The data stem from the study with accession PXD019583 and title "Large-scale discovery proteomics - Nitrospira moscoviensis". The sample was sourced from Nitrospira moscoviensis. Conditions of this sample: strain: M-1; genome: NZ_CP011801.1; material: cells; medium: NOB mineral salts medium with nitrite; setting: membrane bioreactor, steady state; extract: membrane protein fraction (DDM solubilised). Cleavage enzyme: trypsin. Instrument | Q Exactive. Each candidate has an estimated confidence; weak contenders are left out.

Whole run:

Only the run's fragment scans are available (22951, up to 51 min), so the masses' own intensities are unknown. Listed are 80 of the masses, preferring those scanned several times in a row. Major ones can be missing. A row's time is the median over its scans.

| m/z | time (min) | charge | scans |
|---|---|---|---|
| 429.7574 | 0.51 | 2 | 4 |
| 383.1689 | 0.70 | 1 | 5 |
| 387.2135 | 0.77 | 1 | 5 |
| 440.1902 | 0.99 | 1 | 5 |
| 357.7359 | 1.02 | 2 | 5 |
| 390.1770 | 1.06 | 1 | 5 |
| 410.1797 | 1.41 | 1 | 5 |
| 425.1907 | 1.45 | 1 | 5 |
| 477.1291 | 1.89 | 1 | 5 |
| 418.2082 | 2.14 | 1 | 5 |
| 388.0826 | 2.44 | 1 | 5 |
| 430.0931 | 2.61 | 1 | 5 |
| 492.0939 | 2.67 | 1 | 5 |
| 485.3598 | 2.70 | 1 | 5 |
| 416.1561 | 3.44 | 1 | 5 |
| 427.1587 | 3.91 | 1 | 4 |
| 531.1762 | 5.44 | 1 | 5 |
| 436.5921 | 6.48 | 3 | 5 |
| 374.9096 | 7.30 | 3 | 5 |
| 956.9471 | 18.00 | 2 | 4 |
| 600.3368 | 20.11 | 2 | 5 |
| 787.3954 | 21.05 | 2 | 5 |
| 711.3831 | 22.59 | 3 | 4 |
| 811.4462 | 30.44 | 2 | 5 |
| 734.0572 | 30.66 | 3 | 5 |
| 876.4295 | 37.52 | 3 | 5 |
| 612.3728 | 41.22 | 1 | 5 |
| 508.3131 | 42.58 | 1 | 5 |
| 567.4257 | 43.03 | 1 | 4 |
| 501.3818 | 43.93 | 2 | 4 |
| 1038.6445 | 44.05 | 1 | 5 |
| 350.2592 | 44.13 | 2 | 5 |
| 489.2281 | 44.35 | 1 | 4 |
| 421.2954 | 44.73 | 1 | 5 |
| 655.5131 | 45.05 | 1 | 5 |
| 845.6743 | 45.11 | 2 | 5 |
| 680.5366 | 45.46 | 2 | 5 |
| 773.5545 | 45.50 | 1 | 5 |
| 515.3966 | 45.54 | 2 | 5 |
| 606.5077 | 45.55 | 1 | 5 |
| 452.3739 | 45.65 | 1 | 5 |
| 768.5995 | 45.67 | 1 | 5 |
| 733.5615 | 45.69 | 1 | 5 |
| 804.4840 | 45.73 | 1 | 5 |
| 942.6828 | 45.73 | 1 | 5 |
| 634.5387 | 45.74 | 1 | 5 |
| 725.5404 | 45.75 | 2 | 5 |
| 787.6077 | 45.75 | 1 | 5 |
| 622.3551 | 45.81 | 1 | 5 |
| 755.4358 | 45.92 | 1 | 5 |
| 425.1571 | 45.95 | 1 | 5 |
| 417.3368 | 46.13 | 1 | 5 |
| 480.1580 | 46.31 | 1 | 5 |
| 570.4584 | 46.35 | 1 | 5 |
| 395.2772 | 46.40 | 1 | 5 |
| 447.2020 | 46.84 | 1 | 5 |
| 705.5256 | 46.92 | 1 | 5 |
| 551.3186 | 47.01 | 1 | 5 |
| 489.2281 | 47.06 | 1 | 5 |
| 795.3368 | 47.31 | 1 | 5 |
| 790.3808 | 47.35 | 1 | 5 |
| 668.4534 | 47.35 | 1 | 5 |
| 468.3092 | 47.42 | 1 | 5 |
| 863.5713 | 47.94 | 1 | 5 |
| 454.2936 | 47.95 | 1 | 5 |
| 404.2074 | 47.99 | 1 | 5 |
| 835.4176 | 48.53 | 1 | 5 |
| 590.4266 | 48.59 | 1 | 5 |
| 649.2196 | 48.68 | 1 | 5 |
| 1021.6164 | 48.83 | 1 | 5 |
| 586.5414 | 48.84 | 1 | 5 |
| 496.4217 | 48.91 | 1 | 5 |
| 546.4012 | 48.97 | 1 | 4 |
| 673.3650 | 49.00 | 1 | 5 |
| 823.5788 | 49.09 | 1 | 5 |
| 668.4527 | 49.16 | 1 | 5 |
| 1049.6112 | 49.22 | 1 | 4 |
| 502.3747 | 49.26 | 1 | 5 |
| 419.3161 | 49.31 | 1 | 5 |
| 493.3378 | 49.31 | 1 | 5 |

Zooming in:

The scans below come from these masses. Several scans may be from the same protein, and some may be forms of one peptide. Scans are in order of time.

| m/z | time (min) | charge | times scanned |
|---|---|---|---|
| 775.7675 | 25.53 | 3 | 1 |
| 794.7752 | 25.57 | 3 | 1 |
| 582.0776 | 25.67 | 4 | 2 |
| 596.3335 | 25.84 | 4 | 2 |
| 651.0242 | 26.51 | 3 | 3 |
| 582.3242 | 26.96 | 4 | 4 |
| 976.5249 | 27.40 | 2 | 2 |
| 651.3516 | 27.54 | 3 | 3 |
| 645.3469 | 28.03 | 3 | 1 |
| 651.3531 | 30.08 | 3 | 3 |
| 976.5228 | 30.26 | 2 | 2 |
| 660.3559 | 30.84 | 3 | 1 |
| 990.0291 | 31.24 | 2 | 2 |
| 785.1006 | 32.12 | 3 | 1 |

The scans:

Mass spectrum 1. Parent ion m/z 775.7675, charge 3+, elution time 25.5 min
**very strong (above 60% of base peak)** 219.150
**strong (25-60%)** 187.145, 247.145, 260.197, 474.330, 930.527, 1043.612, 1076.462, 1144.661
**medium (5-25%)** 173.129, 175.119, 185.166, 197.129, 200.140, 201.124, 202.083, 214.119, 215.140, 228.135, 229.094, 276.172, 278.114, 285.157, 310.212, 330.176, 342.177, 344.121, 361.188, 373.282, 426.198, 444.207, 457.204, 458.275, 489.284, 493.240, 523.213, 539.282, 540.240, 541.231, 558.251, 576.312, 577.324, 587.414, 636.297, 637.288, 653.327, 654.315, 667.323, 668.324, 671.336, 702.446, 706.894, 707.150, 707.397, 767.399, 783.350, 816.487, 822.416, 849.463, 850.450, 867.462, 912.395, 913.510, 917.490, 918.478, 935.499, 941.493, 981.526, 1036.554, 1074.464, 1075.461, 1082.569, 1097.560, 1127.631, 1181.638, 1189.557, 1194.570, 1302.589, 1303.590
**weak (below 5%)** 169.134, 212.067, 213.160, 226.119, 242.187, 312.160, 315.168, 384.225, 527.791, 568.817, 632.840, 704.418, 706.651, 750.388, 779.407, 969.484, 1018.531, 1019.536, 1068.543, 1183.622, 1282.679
Leading candidate: VFKNSKYNSLTINNDITLLK [0.99]
Peak identities: 260.197 [y2], 373.282 [y3], 187.145 [y3++], 474.330 [y4], 587.414 [y5], 702.446 [y6], 816.487 [y7], 930.527 [y8], 1043.612 [y9], 1144.661 [y10], 247.145 [b2], 489.284 [b4], 576.312 [b5], 704.418 [b6], 867.462 [b7], 981.526 [b8], 1068.543 [b9], 1181.638 [b10], 1282.679 [b11], 242.187 [y2-H2O], 913.510 [y8-NH3], 1127.631 [y10-NH3], 849.463 [b7-H2O], 850.450 [b7-NH3], 632.840 [b11-H2O++], 917.490 [b16-H2O++], 219.150 [a2], 173.129 [internal-SL-CO], 197.129 [internal-LT-H2O], 200.140 [internal-IN-CO], 201.124 [internal-SL], 202.083 [internal-NS], 215.140 [internal-LT], 228.135 [internal-IN], 229.094 [internal-NN], 276.172 [internal-FK], 278.114 [internal-YN], 315.168 [internal-NSL], 330.176 [internal-KNS], 342.177 [internal-INN], 344.121 [internal-NND], 444.207 [internal-NDIT], 457.204 [internal-INND], 458.275 [internal-KNSK], 493.240 [internal-NSKY]

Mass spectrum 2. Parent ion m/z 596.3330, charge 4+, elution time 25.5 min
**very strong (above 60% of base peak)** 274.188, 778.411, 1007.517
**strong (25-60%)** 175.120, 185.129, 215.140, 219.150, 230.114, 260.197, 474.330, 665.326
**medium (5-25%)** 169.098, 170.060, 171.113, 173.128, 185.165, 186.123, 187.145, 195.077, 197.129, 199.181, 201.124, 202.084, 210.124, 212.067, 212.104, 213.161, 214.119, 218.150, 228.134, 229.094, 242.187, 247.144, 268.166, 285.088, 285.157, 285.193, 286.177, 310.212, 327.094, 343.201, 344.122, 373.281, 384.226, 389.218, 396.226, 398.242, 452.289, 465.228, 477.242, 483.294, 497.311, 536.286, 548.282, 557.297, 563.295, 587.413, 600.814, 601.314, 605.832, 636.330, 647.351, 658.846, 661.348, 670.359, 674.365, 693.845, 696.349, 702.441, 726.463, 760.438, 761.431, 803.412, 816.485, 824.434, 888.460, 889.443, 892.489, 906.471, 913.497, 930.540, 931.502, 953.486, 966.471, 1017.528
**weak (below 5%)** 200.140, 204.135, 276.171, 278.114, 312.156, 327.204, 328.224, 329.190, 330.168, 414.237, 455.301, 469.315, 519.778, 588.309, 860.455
Leading candidate: VFKNSK(cam)YNSLTINNDITLLK [0.25]; alternatively VFK(cam)NSKYNSLTINNDITLLK [0.25]; alternatively (cam)-VFKNSKYNSLTINNDITLLK [0.20]; alternatively other [0.30]
Peak identities (top candidate): 260.197 [y2], 373.281 [y3], 187.145 [y3++], 474.330 [y4], 587.413 [y5], 702.441 [y6], 816.485 [y7], 247.144 [b2], 761.431 [b6], 519.778 [b8++], 563.295 [b9++], 670.359 [b11++], 242.187 [y2-H2O], 913.497 [y8-NH3], 661.348 [b11-H2O++], 889.443 [b15-H2O++], 219.150 [a2], 310.212 [internal-LTI-H2O], 312.156 [internal-DIT-H2O], 328.224 [internal-LTI], 330.168 [internal-DIT], 344.122 [internal-NND]

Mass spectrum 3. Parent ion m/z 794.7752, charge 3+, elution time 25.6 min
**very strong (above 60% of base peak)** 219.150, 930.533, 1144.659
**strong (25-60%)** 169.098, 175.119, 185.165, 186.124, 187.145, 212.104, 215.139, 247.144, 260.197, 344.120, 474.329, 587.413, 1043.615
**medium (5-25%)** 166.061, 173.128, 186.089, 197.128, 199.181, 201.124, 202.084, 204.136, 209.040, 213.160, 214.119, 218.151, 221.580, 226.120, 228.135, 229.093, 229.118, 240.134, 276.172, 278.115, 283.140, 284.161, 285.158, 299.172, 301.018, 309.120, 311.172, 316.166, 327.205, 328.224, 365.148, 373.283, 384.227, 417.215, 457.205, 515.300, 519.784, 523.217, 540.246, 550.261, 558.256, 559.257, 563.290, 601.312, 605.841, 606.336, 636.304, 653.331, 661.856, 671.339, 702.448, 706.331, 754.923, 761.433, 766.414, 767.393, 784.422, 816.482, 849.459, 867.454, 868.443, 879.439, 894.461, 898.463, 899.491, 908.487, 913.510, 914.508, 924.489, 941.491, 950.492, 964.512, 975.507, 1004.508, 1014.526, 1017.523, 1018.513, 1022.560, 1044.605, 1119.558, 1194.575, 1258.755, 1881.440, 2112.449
Leading candidate: VFKNSK(cam)YNSLTINNDITLLK [0.35]; alternatively VFK(cam)NSKYNSLTINNDITLLK [0.35]; alternatively other [0.30]
Peak identities (top candidate): 260.197 [y2], 373.283 [y3], 187.145 [y3++], 474.329 [y4], 587.413 [y5], 702.448 [y6], 816.482 [y7], 930.533 [y8], 1043.615 [y9], 1144.659 [y10], 247.144 [b2], 761.433 [b6], 924.489 [b7], 563.290 [b9++], 898.463 [b15++], 913.510 [y8-NH3], 219.150 [a2], 328.224 [internal-LTI], 344.120 [internal-NND], 365.148 [internal-YNS], 457.205 [internal-INND], 550.261 [internal-NSK(cam)Y]

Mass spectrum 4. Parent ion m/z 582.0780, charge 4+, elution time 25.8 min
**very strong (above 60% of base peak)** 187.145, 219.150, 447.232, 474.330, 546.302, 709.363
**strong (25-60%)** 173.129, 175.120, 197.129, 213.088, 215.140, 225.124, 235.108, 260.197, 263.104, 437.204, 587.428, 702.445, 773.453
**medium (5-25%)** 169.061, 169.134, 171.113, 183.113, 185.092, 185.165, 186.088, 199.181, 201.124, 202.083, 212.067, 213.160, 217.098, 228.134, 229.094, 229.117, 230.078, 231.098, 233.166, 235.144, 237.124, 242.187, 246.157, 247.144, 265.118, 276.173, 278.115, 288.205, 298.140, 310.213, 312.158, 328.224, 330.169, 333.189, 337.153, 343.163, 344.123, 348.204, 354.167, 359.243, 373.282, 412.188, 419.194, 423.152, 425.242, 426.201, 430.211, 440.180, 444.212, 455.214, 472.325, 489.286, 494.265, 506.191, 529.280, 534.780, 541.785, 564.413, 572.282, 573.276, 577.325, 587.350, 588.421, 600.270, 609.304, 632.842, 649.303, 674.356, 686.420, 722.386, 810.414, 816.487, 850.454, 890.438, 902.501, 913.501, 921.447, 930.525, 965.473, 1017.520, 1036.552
The same neutral mass as scan 1, in a different charge state and at about the same time. Shared peaks include scan 1's b4, y2, y3, y3++, y4, y6, y7 and y8.
Leading candidate: VFKNSKYNSLTINNDITLLK [0.90]
Peak identities: 260.197 [y2], 373.282 [y3], 187.145 [y3++], 474.330 [y4], 702.445 [y6], 816.487 [y7], 930.525 [y8], 247.144 [b2], 489.286 [b4], 534.780 [b9++], 242.187 [y2-H2O], 913.501 [y8-NH3], 850.454 [b7-NH3], 632.842 [b11-H2O++], 219.150 [a2], 310.213 [internal-LTI-H2O], 312.158 [internal-DIT-H2O], 328.224 [internal-LTI], 330.169 [internal-DIT], 343.163 [internal-NDI], 344.123 [internal-NND], 444.212 [internal-NDIT]
Another precursor seems to contribute: FDESVDLALR, 2+, precursor 582.80. Ions: 175.120 [y1], 263.104 [b2], 288.205 [y2], 359.243 [y3], 472.325 [y4], 587.350 [y5], 686.420 [y6], 773.453 [y7], 902.501 [y8], 1017.520 [y9]

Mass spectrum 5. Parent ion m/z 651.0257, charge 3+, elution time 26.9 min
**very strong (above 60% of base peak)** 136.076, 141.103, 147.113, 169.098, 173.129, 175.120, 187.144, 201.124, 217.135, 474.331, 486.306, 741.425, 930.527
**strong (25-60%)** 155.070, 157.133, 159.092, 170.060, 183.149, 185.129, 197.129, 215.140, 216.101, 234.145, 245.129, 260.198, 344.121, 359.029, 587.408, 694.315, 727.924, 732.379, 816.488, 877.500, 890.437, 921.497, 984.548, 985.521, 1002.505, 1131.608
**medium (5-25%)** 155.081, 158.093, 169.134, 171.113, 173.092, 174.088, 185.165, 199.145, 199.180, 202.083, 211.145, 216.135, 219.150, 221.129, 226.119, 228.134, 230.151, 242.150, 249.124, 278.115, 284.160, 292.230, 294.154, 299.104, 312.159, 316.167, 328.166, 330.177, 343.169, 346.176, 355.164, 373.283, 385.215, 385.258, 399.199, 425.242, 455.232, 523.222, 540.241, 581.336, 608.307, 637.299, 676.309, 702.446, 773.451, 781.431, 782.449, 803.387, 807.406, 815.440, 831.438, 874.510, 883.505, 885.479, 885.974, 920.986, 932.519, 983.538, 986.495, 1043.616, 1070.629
Against scan 1, the neutral mass is about 374.23 Da lighter. Recurring here: scan 1's y3, y3++, y4, y5, y6, y7, y8 and y9. Shifted by that mass: that scan's b5 to 202.083 (b2 here), b9 to 694.315 (b6 here), b10 to 807.406 (b7 here).
Leading candidate: NSKYNSLTINNDITLLK [0.99]
Peak identities: 147.113 [y1], 260.198 [y2], 373.283 [y3], 187.144 [y3++], 474.331 [y4], 587.408 [y5], 702.446 [y6], 816.488 [y7], 930.527 [y8], 1043.616 [y9], 202.083 [b2], 330.177 [b3], 694.315 [b6], 807.406 [b7], 676.309 [b6-H2O], 890.437 [b8-H2O], 174.088 [a2], 344.121 [internal-NND], 136.076 [imm Y]

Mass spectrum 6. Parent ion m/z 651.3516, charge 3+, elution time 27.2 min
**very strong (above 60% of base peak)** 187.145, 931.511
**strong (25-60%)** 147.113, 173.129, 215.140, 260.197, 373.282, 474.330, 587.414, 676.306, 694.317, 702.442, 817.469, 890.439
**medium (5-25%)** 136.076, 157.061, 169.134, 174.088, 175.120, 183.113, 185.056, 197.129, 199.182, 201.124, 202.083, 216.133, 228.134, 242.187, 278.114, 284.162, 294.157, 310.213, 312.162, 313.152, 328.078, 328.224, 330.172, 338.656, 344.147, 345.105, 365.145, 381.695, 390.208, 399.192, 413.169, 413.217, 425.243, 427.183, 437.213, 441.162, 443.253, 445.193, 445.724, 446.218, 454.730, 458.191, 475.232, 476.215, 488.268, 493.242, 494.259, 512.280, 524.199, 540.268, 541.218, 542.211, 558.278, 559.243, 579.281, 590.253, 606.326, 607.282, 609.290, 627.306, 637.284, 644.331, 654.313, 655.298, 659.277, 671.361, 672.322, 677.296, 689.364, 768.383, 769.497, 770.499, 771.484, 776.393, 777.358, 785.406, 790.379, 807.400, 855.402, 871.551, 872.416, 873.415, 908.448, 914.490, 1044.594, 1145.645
Compared with scan 5, this peptide measures about 0.98 Da heavier. Recurring here: scan 5's b7, y1, y2, y3, y3++, y4, y5 and y6. Moved by the same mass: that scan's y7 to 817.469, y8 to 931.511, y9 to 1044.594.
Leading candidate: NSKYNSLTINN(deam)DITLLK [0.98]
Peak identities: 147.113 [y1], 260.197 [y2], 373.282 [y3], 187.145 [y3++], 474.330 [y4], 587.414 [y5], 702.442 [y6], 817.469 [y7], 931.511 [y8], 1044.594 [y9], 1145.645 [y10], 202.083 [b2], 493.242 [b4], 607.282 [b5], 694.317 [b6], 807.400 [b7], 908.448 [b8], 454.730 [b8++], 790.379 [b14++], 242.187 [y2-H2O], 914.490 [y8-NH3], 185.056 [b2-NH3], 313.152 [b3-NH3], 475.232 [b4-H2O], 476.215 [b4-NH3], 590.253 [b5-NH3], 676.306 [b6-H2O], 677.296 [b6-NH3], 338.656 [b6-H2O++], 890.439 [b8-H2O], 445.724 [b8-H2O++], 446.218 [b8-NH3++], 174.088 [a2], 173.129 [internal-SL-CO], 183.113 [internal-SL-H2O], 197.129 [internal-LT-H2O], 201.124 [internal-SL], 215.140 [internal-LT], 216.133 [internal-SK], 228.134 [internal-IN], 278.114 [internal-YN], 310.213 [internal-LTI-H2O], 328.224 [internal-LTI], 344.147 [internal-N(deam)DI], 345.105 [internal-NN(deam)D], 365.145 [internal-YNS], 443.253 [internal-DITL], 445.193 [internal-N(deam)DIT], 458.191 [internal-INN(deam)D], 136.076 [imm Y]

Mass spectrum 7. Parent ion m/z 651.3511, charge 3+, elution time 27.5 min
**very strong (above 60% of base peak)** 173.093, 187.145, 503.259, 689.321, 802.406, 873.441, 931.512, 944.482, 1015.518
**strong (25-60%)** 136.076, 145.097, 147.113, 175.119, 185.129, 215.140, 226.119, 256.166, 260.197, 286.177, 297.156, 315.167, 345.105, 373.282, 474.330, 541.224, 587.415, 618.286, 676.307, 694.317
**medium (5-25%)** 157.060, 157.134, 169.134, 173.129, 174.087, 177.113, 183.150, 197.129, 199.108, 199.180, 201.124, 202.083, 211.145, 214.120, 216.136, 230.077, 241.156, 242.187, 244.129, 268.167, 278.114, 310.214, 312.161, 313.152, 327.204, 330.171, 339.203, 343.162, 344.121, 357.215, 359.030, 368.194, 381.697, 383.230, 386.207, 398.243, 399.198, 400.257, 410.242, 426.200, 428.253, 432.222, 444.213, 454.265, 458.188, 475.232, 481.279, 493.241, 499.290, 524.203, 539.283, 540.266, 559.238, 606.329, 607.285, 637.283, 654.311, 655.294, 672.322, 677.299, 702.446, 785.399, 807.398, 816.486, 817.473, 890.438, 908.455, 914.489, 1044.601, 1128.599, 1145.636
The same precursor as scan 6 and at about the same time. A modification may sit on another residue here, which would move the fragments between the two sites. The peaks in common include that scan's y3, y3++, y4, y5, y6, y8, y9 and y10.
Leading candidate: NSKYNSLTIN(deam)NDITLLK [0.55]; alternatively NSKYNSLTINN(deam)DITLLK [0.45]
Peak identities (top candidate): 147.113 [y1], 260.197 [y2], 373.282 [y3], 187.145 [y3++], 474.330 [y4], 587.415 [y5], 702.446 [y6], 816.486 [y7], 931.512 [y8], 1044.601 [y9], 1145.636 [y10], 202.083 [b2], 493.241 [b4], 607.285 [b5], 694.317 [b6], 807.398 [b7], 908.455 [b8], 242.187 [y2-H2O], 914.489 [y8-NH3], 313.152 [b3-NH3], 475.232 [b4-H2O], 676.307 [b6-H2O], 890.438 [b8-H2O], 174.087 [a2], 297.156 [internal-NSL-H2O], 315.167 [internal-NSL], 343.162 [internal-IN(deam)N], 345.105 [internal-N(deam)ND], 444.213 [internal-TIN(deam)N], 458.188 [internal-IN(deam)ND], 136.076 [imm Y]

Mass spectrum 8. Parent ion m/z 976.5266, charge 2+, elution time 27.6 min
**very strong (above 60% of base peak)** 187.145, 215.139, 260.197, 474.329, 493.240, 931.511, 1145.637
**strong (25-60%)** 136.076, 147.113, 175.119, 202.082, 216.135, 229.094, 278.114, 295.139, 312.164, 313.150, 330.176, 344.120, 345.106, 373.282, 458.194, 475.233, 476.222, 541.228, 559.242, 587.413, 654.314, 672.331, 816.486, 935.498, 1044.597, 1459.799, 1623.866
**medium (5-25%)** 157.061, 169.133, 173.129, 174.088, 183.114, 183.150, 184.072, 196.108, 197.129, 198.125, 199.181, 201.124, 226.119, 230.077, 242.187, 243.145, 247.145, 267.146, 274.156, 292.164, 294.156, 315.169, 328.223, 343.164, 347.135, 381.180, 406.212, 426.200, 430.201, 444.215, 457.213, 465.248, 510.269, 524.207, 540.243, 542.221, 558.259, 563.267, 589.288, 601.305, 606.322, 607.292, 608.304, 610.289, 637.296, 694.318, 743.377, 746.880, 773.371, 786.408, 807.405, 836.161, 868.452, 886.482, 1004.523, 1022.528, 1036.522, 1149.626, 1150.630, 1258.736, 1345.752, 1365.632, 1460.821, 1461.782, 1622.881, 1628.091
Same neutral mass as scan 6, at another charge and at about the same time. A modification may sit on another residue here, which would move the fragments between the two sites. Shared peaks include scan 6's y1, y2, y3, y4, y5, y8, y9 and y10.
Leading candidate: NSKYNSLTIN(deam)NDITLLK [0.95]
Peak identities: 147.113 [y1], 260.197 [y2], 373.282 [y3], 474.329 [y4], 587.413 [y5], 816.486 [y7], 931.511 [y8], 1044.597 [y9], 1145.637 [y10], 1258.736 [y11], 1345.752 [y12], 1459.799 [y13], 1622.881 [y14], 202.082 [b2], 330.176 [b3], 493.240 [b4], 607.292 [b5], 694.318 [b6], 807.405 [b7], 1365.632 [b12], 242.187 [y2-H2O], 184.072 [b2-H2O], 312.164 [b3-H2O], 313.150 [b3-NH3], 475.233 [b4-H2O], 476.222 [b4-NH3], 174.088 [a2], 465.248 [a4], 173.129 [internal-SL-CO], 183.114 [internal-SL-H2O], 187.145 [internal-LT-CO], 197.129 [internal-LT-H2O], 198.125 [internal-SK-H2O], 201.124 [internal-SL], 215.139 [internal-LT], 216.135 [internal-SK], 230.077 [internal-N(deam)N], 278.114 [internal-YN], 292.164 [internal-KY], 315.169 [internal-NSL], 328.223 [internal-LTI], 343.164 [internal-IN(deam)N], 345.106 [internal-N(deam)ND], 406.212 [internal-KYN], 136.076 [imm Y]

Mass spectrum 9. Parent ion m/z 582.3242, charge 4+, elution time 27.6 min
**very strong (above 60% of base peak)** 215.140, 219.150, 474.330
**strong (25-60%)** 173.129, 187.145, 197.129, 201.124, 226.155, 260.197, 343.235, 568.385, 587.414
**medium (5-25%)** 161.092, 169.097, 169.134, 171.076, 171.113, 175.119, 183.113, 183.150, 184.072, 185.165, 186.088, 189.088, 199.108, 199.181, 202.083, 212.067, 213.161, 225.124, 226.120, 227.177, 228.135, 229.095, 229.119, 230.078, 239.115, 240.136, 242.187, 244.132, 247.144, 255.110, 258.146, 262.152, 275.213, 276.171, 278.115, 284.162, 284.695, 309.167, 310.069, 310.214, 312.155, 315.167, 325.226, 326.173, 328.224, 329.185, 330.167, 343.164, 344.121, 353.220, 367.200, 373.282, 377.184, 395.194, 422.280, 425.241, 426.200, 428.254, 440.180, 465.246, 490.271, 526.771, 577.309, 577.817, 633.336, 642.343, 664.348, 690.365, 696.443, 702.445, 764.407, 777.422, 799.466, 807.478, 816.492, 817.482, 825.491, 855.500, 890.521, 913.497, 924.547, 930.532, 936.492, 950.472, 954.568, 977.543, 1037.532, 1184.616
Relative to scan 4, the neutral mass is about 0.98 Da heavier. The peaks in common include scan 4's b2, y2, y3, y3++, y4, y6, y7 and y8. Shifted by that mass: scan 4's b4 to 490.271.
Leading candidate: VFKN(deam)SKYNSLTINNDITLLK [0.85]; alternatively VFKNSKYN(deam)SLTINNDITLLK [0.10]
Peak identities (top candidate): 260.197 [y2], 373.282 [y3], 187.145 [y3++], 474.330 [y4], 587.414 [y5], 702.445 [y6], 816.492 [y7], 930.532 [y8], 247.144 [b2], 490.271 [b4], 577.309 [b5], 642.343 [b11++], 242.187 [y2-H2O], 799.466 [y7-NH3], 913.497 [y8-NH3], 633.336 [b11-H2O++], 690.365 [b12-NH3++], 219.150 [a2], 577.817 [p-H2O++++], 310.214 [internal-LTI-H2O], 312.155 [internal-DIT-H2O], 315.167 [internal-NSL], 328.224 [internal-LTI], 329.185 [internal-TIN], 330.167 [internal-DIT], 343.164 [internal-NDI], 344.121 [internal-NND]

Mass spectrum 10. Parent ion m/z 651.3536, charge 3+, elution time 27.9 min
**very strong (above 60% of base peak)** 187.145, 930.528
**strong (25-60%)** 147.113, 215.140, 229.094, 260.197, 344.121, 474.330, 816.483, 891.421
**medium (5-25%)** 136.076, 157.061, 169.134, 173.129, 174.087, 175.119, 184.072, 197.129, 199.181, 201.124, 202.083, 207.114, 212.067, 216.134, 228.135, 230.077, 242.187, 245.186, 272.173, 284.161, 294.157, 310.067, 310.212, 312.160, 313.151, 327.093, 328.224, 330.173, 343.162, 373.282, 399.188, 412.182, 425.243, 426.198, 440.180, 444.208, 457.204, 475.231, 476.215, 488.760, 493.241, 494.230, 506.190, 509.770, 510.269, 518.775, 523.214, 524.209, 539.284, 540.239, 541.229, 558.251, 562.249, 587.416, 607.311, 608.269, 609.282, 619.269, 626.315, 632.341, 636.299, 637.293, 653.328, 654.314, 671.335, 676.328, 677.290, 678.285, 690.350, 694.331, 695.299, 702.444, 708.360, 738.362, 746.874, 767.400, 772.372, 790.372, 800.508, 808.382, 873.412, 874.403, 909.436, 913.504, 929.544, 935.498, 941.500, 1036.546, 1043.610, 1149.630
The same neutral mass as scan 8, at another charge and at about the same time. A modification may sit on another residue here, which would move the fragments between the two sites. Recurring here: scan 8's b2, b4, y1, y2, y3, y4, y5 and y7.
Leading candidate: NSKYN(deam)SLTINNDITLLK [0.98]
Peak identities: 147.113 [y1], 260.197 [y2], 373.282 [y3], 187.145 [y3++], 474.330 [y4], 587.416 [y5], 702.444 [y6], 816.483 [y7], 930.528 [y8], 1043.610 [y9], 202.083 [b2], 493.241 [b4], 608.269 [b5], 695.299 [b6], 808.382 [b7], 909.436 [b8], 242.187 [y2-H2O], 913.504 [y8-NH3], 184.072 [b2-H2O], 313.151 [b3-NH3], 475.231 [b4-H2O], 476.215 [b4-NH3], 677.290 [b6-H2O], 891.421 [b8-H2O], 174.087 [a2], 173.129 [internal-SL-CO], 197.129 [internal-LT-H2O], 201.124 [internal-SL], 215.140 [internal-LT], 216.134 [internal-SK], 228.135 [internal-IN], 229.094 [internal-NN], 230.077 [internal-ND], 310.212 [internal-LTI-H2O], 328.224 [internal-LTI], 343.162 [internal-NDI], 344.121 [internal-NND], 444.208 [internal-NDIT], 457.204 [internal-INND], 136.076 [imm Y]

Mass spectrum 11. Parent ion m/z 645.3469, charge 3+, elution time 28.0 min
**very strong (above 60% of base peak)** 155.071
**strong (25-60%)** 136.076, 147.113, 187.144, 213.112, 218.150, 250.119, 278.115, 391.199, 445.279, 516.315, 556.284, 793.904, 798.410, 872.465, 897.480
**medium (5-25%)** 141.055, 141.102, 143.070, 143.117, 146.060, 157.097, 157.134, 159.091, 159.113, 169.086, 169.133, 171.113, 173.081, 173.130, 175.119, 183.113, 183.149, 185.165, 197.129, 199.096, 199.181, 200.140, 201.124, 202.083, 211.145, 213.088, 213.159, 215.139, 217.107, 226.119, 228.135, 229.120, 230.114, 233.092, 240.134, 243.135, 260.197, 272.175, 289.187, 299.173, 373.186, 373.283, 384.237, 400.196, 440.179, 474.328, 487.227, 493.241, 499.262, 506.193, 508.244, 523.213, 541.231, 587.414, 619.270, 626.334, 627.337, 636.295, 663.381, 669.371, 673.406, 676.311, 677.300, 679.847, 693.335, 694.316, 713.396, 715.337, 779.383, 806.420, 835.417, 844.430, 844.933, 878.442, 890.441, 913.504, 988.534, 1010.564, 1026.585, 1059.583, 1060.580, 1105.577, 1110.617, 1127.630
Leading candidate: NSKYNSLTIN(-nh3)NDITLLK [0.35]; alternatively NSKYNSLTINN(-nh3)DITLLK [0.35]; alternatively other [0.30]
Peak identities (top candidate): 147.113 [y1], 260.197 [y2], 373.283 [y3], 187.144 [y3++], 474.328 [y4], 587.414 [y5], 913.504 [y8], 1026.585 [y9], 1127.630 [y10], 202.083 [b2], 493.241 [b4], 694.316 [b6], 676.311 [b6-H2O], 890.441 [b8-H2O], 136.076 [imm Y]

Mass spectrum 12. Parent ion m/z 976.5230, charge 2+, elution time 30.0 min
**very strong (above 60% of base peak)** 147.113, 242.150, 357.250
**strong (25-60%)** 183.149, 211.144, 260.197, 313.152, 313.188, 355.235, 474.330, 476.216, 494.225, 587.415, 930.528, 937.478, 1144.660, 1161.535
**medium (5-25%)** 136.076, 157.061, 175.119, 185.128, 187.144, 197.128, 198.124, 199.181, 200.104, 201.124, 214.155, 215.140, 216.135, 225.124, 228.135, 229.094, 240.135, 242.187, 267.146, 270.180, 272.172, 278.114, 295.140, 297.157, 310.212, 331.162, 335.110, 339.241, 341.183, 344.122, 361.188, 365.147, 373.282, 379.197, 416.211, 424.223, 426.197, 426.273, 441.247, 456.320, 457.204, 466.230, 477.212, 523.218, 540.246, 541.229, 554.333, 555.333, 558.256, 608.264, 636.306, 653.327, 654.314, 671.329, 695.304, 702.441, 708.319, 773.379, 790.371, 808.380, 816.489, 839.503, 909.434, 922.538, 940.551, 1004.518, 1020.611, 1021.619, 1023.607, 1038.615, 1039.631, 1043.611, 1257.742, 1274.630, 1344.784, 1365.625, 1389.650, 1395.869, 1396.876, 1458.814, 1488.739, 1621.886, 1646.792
Same neutral mass as scan 6, in a different charge state, but 3 min later. A modification may sit on another residue here, which would move the fragments between the two sites. The peaks in common include that scan's y1, y2, y3, y4, y5 and y6.
Leading candidate: N(deam)SKYNSLTINNDITLLK [0.98]
Peak identities: 147.113 [y1], 260.197 [y2], 373.282 [y3], 474.330 [y4], 587.415 [y5], 702.441 [y6], 816.489 [y7], 930.528 [y8], 1043.611 [y9], 1144.660 [y10], 1257.742 [y11], 1344.784 [y12], 1458.814 [y13], 1621.886 [y14], 331.162 [b3], 494.225 [b4], 608.264 [b5], 695.304 [b6], 808.380 [b7], 909.434 [b8], 1365.625 [b12], 242.187 [y2-H2O], 456.320 [y4-H2O], 313.152 [b3-H2O], 476.216 [b4-H2O], 466.230 [a4], 344.122 [internal-NND], 361.188 [internal-SKY-H2O], 365.147 [internal-YNS], 379.197 [internal-SKY], 457.204 [internal-INND], 136.076 [imm Y]

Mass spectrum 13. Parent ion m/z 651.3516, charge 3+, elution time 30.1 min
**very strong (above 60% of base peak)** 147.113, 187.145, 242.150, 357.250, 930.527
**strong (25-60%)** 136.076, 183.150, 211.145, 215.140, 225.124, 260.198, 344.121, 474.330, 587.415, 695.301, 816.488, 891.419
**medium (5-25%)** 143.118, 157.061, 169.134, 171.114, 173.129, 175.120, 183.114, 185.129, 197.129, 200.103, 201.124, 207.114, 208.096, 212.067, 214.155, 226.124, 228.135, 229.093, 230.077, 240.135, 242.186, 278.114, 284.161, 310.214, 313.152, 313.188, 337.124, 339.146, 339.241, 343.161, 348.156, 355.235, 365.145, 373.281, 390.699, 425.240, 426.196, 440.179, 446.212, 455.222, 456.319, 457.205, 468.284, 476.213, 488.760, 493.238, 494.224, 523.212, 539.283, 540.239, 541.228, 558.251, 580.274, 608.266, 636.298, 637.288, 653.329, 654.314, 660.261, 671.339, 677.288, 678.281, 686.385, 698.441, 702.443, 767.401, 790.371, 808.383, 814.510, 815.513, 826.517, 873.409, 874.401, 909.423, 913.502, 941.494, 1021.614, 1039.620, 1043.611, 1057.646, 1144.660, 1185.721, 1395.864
The same precursor as scan 6, but 3 min later. A modification may sit on another residue here, which would move the fragments between the two sites. Recurring here: scan 6's y1, y2, y3, y3++, y4, y5 and y6.
Leading candidate: N(deam)SKYNSLTINNDITLLK [0.90]; alternatively NSKYN(deam)SLTINNDITLLK [0.05]
Peak identities (top candidate): 147.113 [y1], 260.198 [y2], 373.281 [y3], 187.145 [y3++], 474.330 [y4], 587.415 [y5], 702.443 [y6], 816.488 [y7], 930.527 [y8], 1043.611 [y9], 1144.660 [y10], 494.224 [b4], 608.266 [b5], 695.301 [b6], 348.156 [b6++], 808.383 [b7], 455.222 [b8++], 242.186 [y2-H2O], 456.319 [y4-H2O], 913.502 [y8-NH3], 313.152 [b3-H2O], 476.213 [b4-H2O], 677.288 [b6-H2O], 678.281 [b6-NH3], 339.146 [b6-H2O++], 891.419 [b8-H2O], 446.212 [b8-H2O++], 580.274 [a5], 173.129 [internal-SL-CO], 183.114 [internal-SL-H2O], 197.129 [internal-LT-H2O], 201.124 [internal-SL], 215.140 [internal-LT], 228.135 [internal-IN], 229.093 [internal-NN], 230.077 [internal-ND], 278.114 [internal-YN], 343.161 [internal-NDI], 344.121 [internal-NND], 365.145 [internal-YNS], 457.205 [internal-INND], 493.238 [internal-SKYN], 136.076 [imm Y]

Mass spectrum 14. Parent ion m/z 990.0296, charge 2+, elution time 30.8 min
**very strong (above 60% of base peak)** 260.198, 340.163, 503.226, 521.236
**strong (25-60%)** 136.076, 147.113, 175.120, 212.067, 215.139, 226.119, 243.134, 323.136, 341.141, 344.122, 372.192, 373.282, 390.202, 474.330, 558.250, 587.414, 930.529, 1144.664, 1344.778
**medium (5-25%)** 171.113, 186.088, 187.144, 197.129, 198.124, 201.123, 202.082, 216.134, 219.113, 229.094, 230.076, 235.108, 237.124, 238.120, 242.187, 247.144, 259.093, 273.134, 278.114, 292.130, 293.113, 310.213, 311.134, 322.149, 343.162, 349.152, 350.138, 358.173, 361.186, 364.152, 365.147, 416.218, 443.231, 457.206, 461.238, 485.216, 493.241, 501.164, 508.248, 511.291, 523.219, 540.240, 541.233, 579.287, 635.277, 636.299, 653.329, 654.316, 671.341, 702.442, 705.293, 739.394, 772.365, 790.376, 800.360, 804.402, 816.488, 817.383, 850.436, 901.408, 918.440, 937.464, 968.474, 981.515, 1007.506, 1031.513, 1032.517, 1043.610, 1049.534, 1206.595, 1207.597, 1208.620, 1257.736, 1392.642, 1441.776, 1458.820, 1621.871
Against scan 5, this peptide measures about 27.99 Da heavier. The peaks in common include scan 5's y2, y3, y4, y5, y6, y7, y8 and y9. Moved by the same mass: that scan's b2 to 230.076, b3 to 358.173.
Leading candidate: (fo)-NSKYNSLTINNDITLLK [0.90]
Peak identities: 147.113 [y1], 260.198 [y2], 373.282 [y3], 474.330 [y4], 587.414 [y5], 702.442 [y6], 816.488 [y7], 930.529 [y8], 1043.610 [y9], 1144.664 [y10], 1257.736 [y11], 1344.778 [y12], 1458.820 [y13], 1621.871 [y14], 230.076 [b2], 358.173 [b3], 521.236 [b4], 635.277 [b5], 1049.534 [b9], 1392.642 [b12], 242.187 [y2-H2O], 212.067 [b2-H2O], 340.163 [b3-H2O], 503.226 [b4-H2O], 817.383 [b7-H2O], 918.440 [b8-H2O], 1031.513 [b9-H2O], 202.082 [a2], 493.241 [a4], 981.515 [p-NH3++], 187.144 [internal-LT-CO], 197.129 [internal-LT-H2O], 198.124 [internal-SK-H2O], 201.123 [internal-SL], 215.139 [internal-LT], 216.134 [internal-SK], 229.094 [internal-NN], 278.114 [internal-YN], 343.162 [internal-NDI], 344.122 [internal-NND], 365.147 [internal-YNS], 416.218 [internal-NSLT], 457.206 [internal-INND], 136.076 [imm Y], 1032.517 [b9-H2O 13C]

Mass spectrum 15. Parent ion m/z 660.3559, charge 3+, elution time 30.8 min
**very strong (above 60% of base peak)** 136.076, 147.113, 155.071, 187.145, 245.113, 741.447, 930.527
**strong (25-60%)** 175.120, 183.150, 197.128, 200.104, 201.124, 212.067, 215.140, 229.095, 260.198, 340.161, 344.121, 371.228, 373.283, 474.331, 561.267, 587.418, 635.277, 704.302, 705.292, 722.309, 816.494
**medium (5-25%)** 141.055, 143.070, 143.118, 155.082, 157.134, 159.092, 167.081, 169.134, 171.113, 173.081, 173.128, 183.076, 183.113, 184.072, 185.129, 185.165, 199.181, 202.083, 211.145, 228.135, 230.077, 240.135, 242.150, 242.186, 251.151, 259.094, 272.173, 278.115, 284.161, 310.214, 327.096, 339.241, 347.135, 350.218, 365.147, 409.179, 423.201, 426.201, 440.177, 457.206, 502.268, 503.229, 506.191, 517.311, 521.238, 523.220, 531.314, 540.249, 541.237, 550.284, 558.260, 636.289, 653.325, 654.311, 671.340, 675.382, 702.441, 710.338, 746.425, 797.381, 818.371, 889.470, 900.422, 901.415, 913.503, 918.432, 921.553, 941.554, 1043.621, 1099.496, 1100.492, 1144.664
The same neutral mass as scan 14, in a different charge state and at about the same time. Recurring here: scan 14's y3, y4, y5, y6, y7, y8, y9 and y10.
Leading candidate: (fo)-NSKYNSLTINNDITLLK [0.80]; alternatively other [0.20]
Peak identities: 147.113 [y1], 260.198 [y2], 373.283 [y3], 187.145 [y3++], 474.331 [y4], 587.418 [y5], 702.441 [y6], 816.494 [y7], 930.527 [y8], 1043.621 [y9], 1144.664 [y10], 230.077 [b2], 521.238 [b4], 635.277 [b5], 722.309 [b6], 242.186 [y2-H2O], 913.503 [y8-NH3], 212.067 [b2-H2O], 340.161 [b3-H2O], 503.229 [b4-H2O], 704.302 [b6-H2O], 705.292 [b6-NH3], 818.371 [b7-NH3], 918.432 [b8-H2O], 202.083 [a2], 344.121 [internal-NND], 347.135 [internal-YNS-H2O], 365.147 [internal-YNS], 457.206 [internal-INND], 136.076 [imm Y]

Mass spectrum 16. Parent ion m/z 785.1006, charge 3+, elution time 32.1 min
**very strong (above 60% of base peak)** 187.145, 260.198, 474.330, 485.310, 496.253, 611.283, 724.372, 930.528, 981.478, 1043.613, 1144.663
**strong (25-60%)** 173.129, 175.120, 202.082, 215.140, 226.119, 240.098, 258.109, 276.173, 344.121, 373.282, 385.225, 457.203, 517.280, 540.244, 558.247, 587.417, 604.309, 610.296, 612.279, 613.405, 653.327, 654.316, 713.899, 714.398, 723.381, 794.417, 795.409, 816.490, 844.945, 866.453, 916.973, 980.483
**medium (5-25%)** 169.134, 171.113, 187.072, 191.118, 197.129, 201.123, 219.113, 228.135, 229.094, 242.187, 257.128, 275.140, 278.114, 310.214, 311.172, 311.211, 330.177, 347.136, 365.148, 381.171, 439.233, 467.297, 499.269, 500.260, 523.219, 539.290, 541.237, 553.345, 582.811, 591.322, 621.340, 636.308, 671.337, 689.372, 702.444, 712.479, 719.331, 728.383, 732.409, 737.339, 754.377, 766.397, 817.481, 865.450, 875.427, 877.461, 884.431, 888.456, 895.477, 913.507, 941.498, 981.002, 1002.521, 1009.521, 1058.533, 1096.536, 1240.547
Relative to scan 4, the neutral mass is about 28.00 Da heavier. Recurring here: scan 4's y2, y3, y3++, y4, y6, y7 and y8. Moved by the same mass: scan 4's b2 to 275.140, b4 to 517.280.
Leading candidate: (fo)-VFKNSKYNSLTINNDITLLK [0.90]
Peak identities: 260.198 [y2], 373.282 [y3], 187.145 [y3++], 474.330 [y4], 587.417 [y5], 702.444 [y6], 816.490 [y7], 930.528 [y8], 1043.613 [y9], 1144.663 [y10], 275.140 [b2], 517.280 [b4], 604.309 [b5], 732.409 [b6], 895.477 [b7], 1009.521 [b8], 1096.536 [b9], 242.187 [y2-H2O], 913.507 [y8-NH3], 257.128 [b2-H2O], 385.225 [b3-H2O], 499.269 [b4-H2O], 500.260 [b4-NH3], 714.398 [b6-H2O], 877.461 [b7-H2O], 439.233 [b7-H2O++], 496.253 [b8-H2O++], 875.427 [b15-NH3++], 330.177 [internal-KNS], 344.121 [internal-NND], 347.136 [internal-YNS-H2O], 365.148 [internal-YNS], 457.203 [internal-INND]

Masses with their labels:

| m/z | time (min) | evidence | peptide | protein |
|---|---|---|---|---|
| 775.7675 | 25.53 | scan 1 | VFKNSKYNSLTINNDITLLK | Chymotrypsinogen A (P00766) of Bos taurus, a contaminant |
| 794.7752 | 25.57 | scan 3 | VFKNSK(cam)YNSLTINNDITLLK (only a guess) | Chymotrypsinogen A (P00766) of Bos taurus, a contaminant, if the peptide is right |
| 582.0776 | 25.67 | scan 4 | VFKNSKYNSLTINNDITLLK | Chymotrypsinogen A (P00766) of Bos taurus, a contaminant |
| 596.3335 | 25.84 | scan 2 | VFKNSK(cam)YNSLTINNDITLLK (only a guess) | Chymotrypsinogen A (P00766) of Bos taurus, a contaminant, if the peptide is right |
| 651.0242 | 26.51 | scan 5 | NSKYNSLTINNDITLLK | Chymotrypsinogen A (P00766) of Bos taurus, a contaminant |
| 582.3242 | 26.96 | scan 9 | VFKN(deam)SKYNSLTINNDITLLK (site uncertain) | Chymotrypsinogen A (P00766) of Bos taurus, a contaminant |
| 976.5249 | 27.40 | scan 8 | NSKYNSLTIN(deam)NDITLLK | Chymotrypsinogen A (P00766) of Bos taurus, a contaminant |
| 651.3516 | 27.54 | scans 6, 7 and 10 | NSKYNSLTINN(deam)DITLLK | Chymotrypsinogen A (P00766) of Bos taurus, a contaminant |
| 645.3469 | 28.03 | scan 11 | NSKYNSLTIN(-nh3)NDITLLK (only a guess) | Chymotrypsinogen A (P00766) of Bos taurus, a contaminant, if the peptide is right |
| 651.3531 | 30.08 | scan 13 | N(deam)SKYNSLTINNDITLLK (site uncertain) | Chymotrypsinogen A (P00766) of Bos taurus, a contaminant |
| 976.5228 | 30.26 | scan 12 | N(deam)SKYNSLTINNDITLLK | Chymotrypsinogen A (P00766) of Bos taurus, a contaminant |
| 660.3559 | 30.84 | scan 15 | (fo)-NSKYNSLTINNDITLLK (uncertain) | Chymotrypsinogen A (P00766) of Bos taurus, a contaminant, if the peptide is right |
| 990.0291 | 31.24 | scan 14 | (fo)-NSKYNSLTINNDITLLK | Chymotrypsinogen A (P00766) of Bos taurus, a contaminant |
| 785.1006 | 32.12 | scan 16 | (fo)-VFKNSKYNSLTINNDITLLK | Chymotrypsinogen A (P00766) of Bos taurus, a contaminant |

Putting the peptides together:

- Scans 1, 4, 5, 6, 7, 8, 9, 10, 12, 13, 14 and 16: 2 peptides of Chymotrypsinogen A (P00766, Bos taurus), a common contaminant. These scans cover residues 88-107 of its 245 residues. Scans 2, 3, 11 and 15 may belong here too.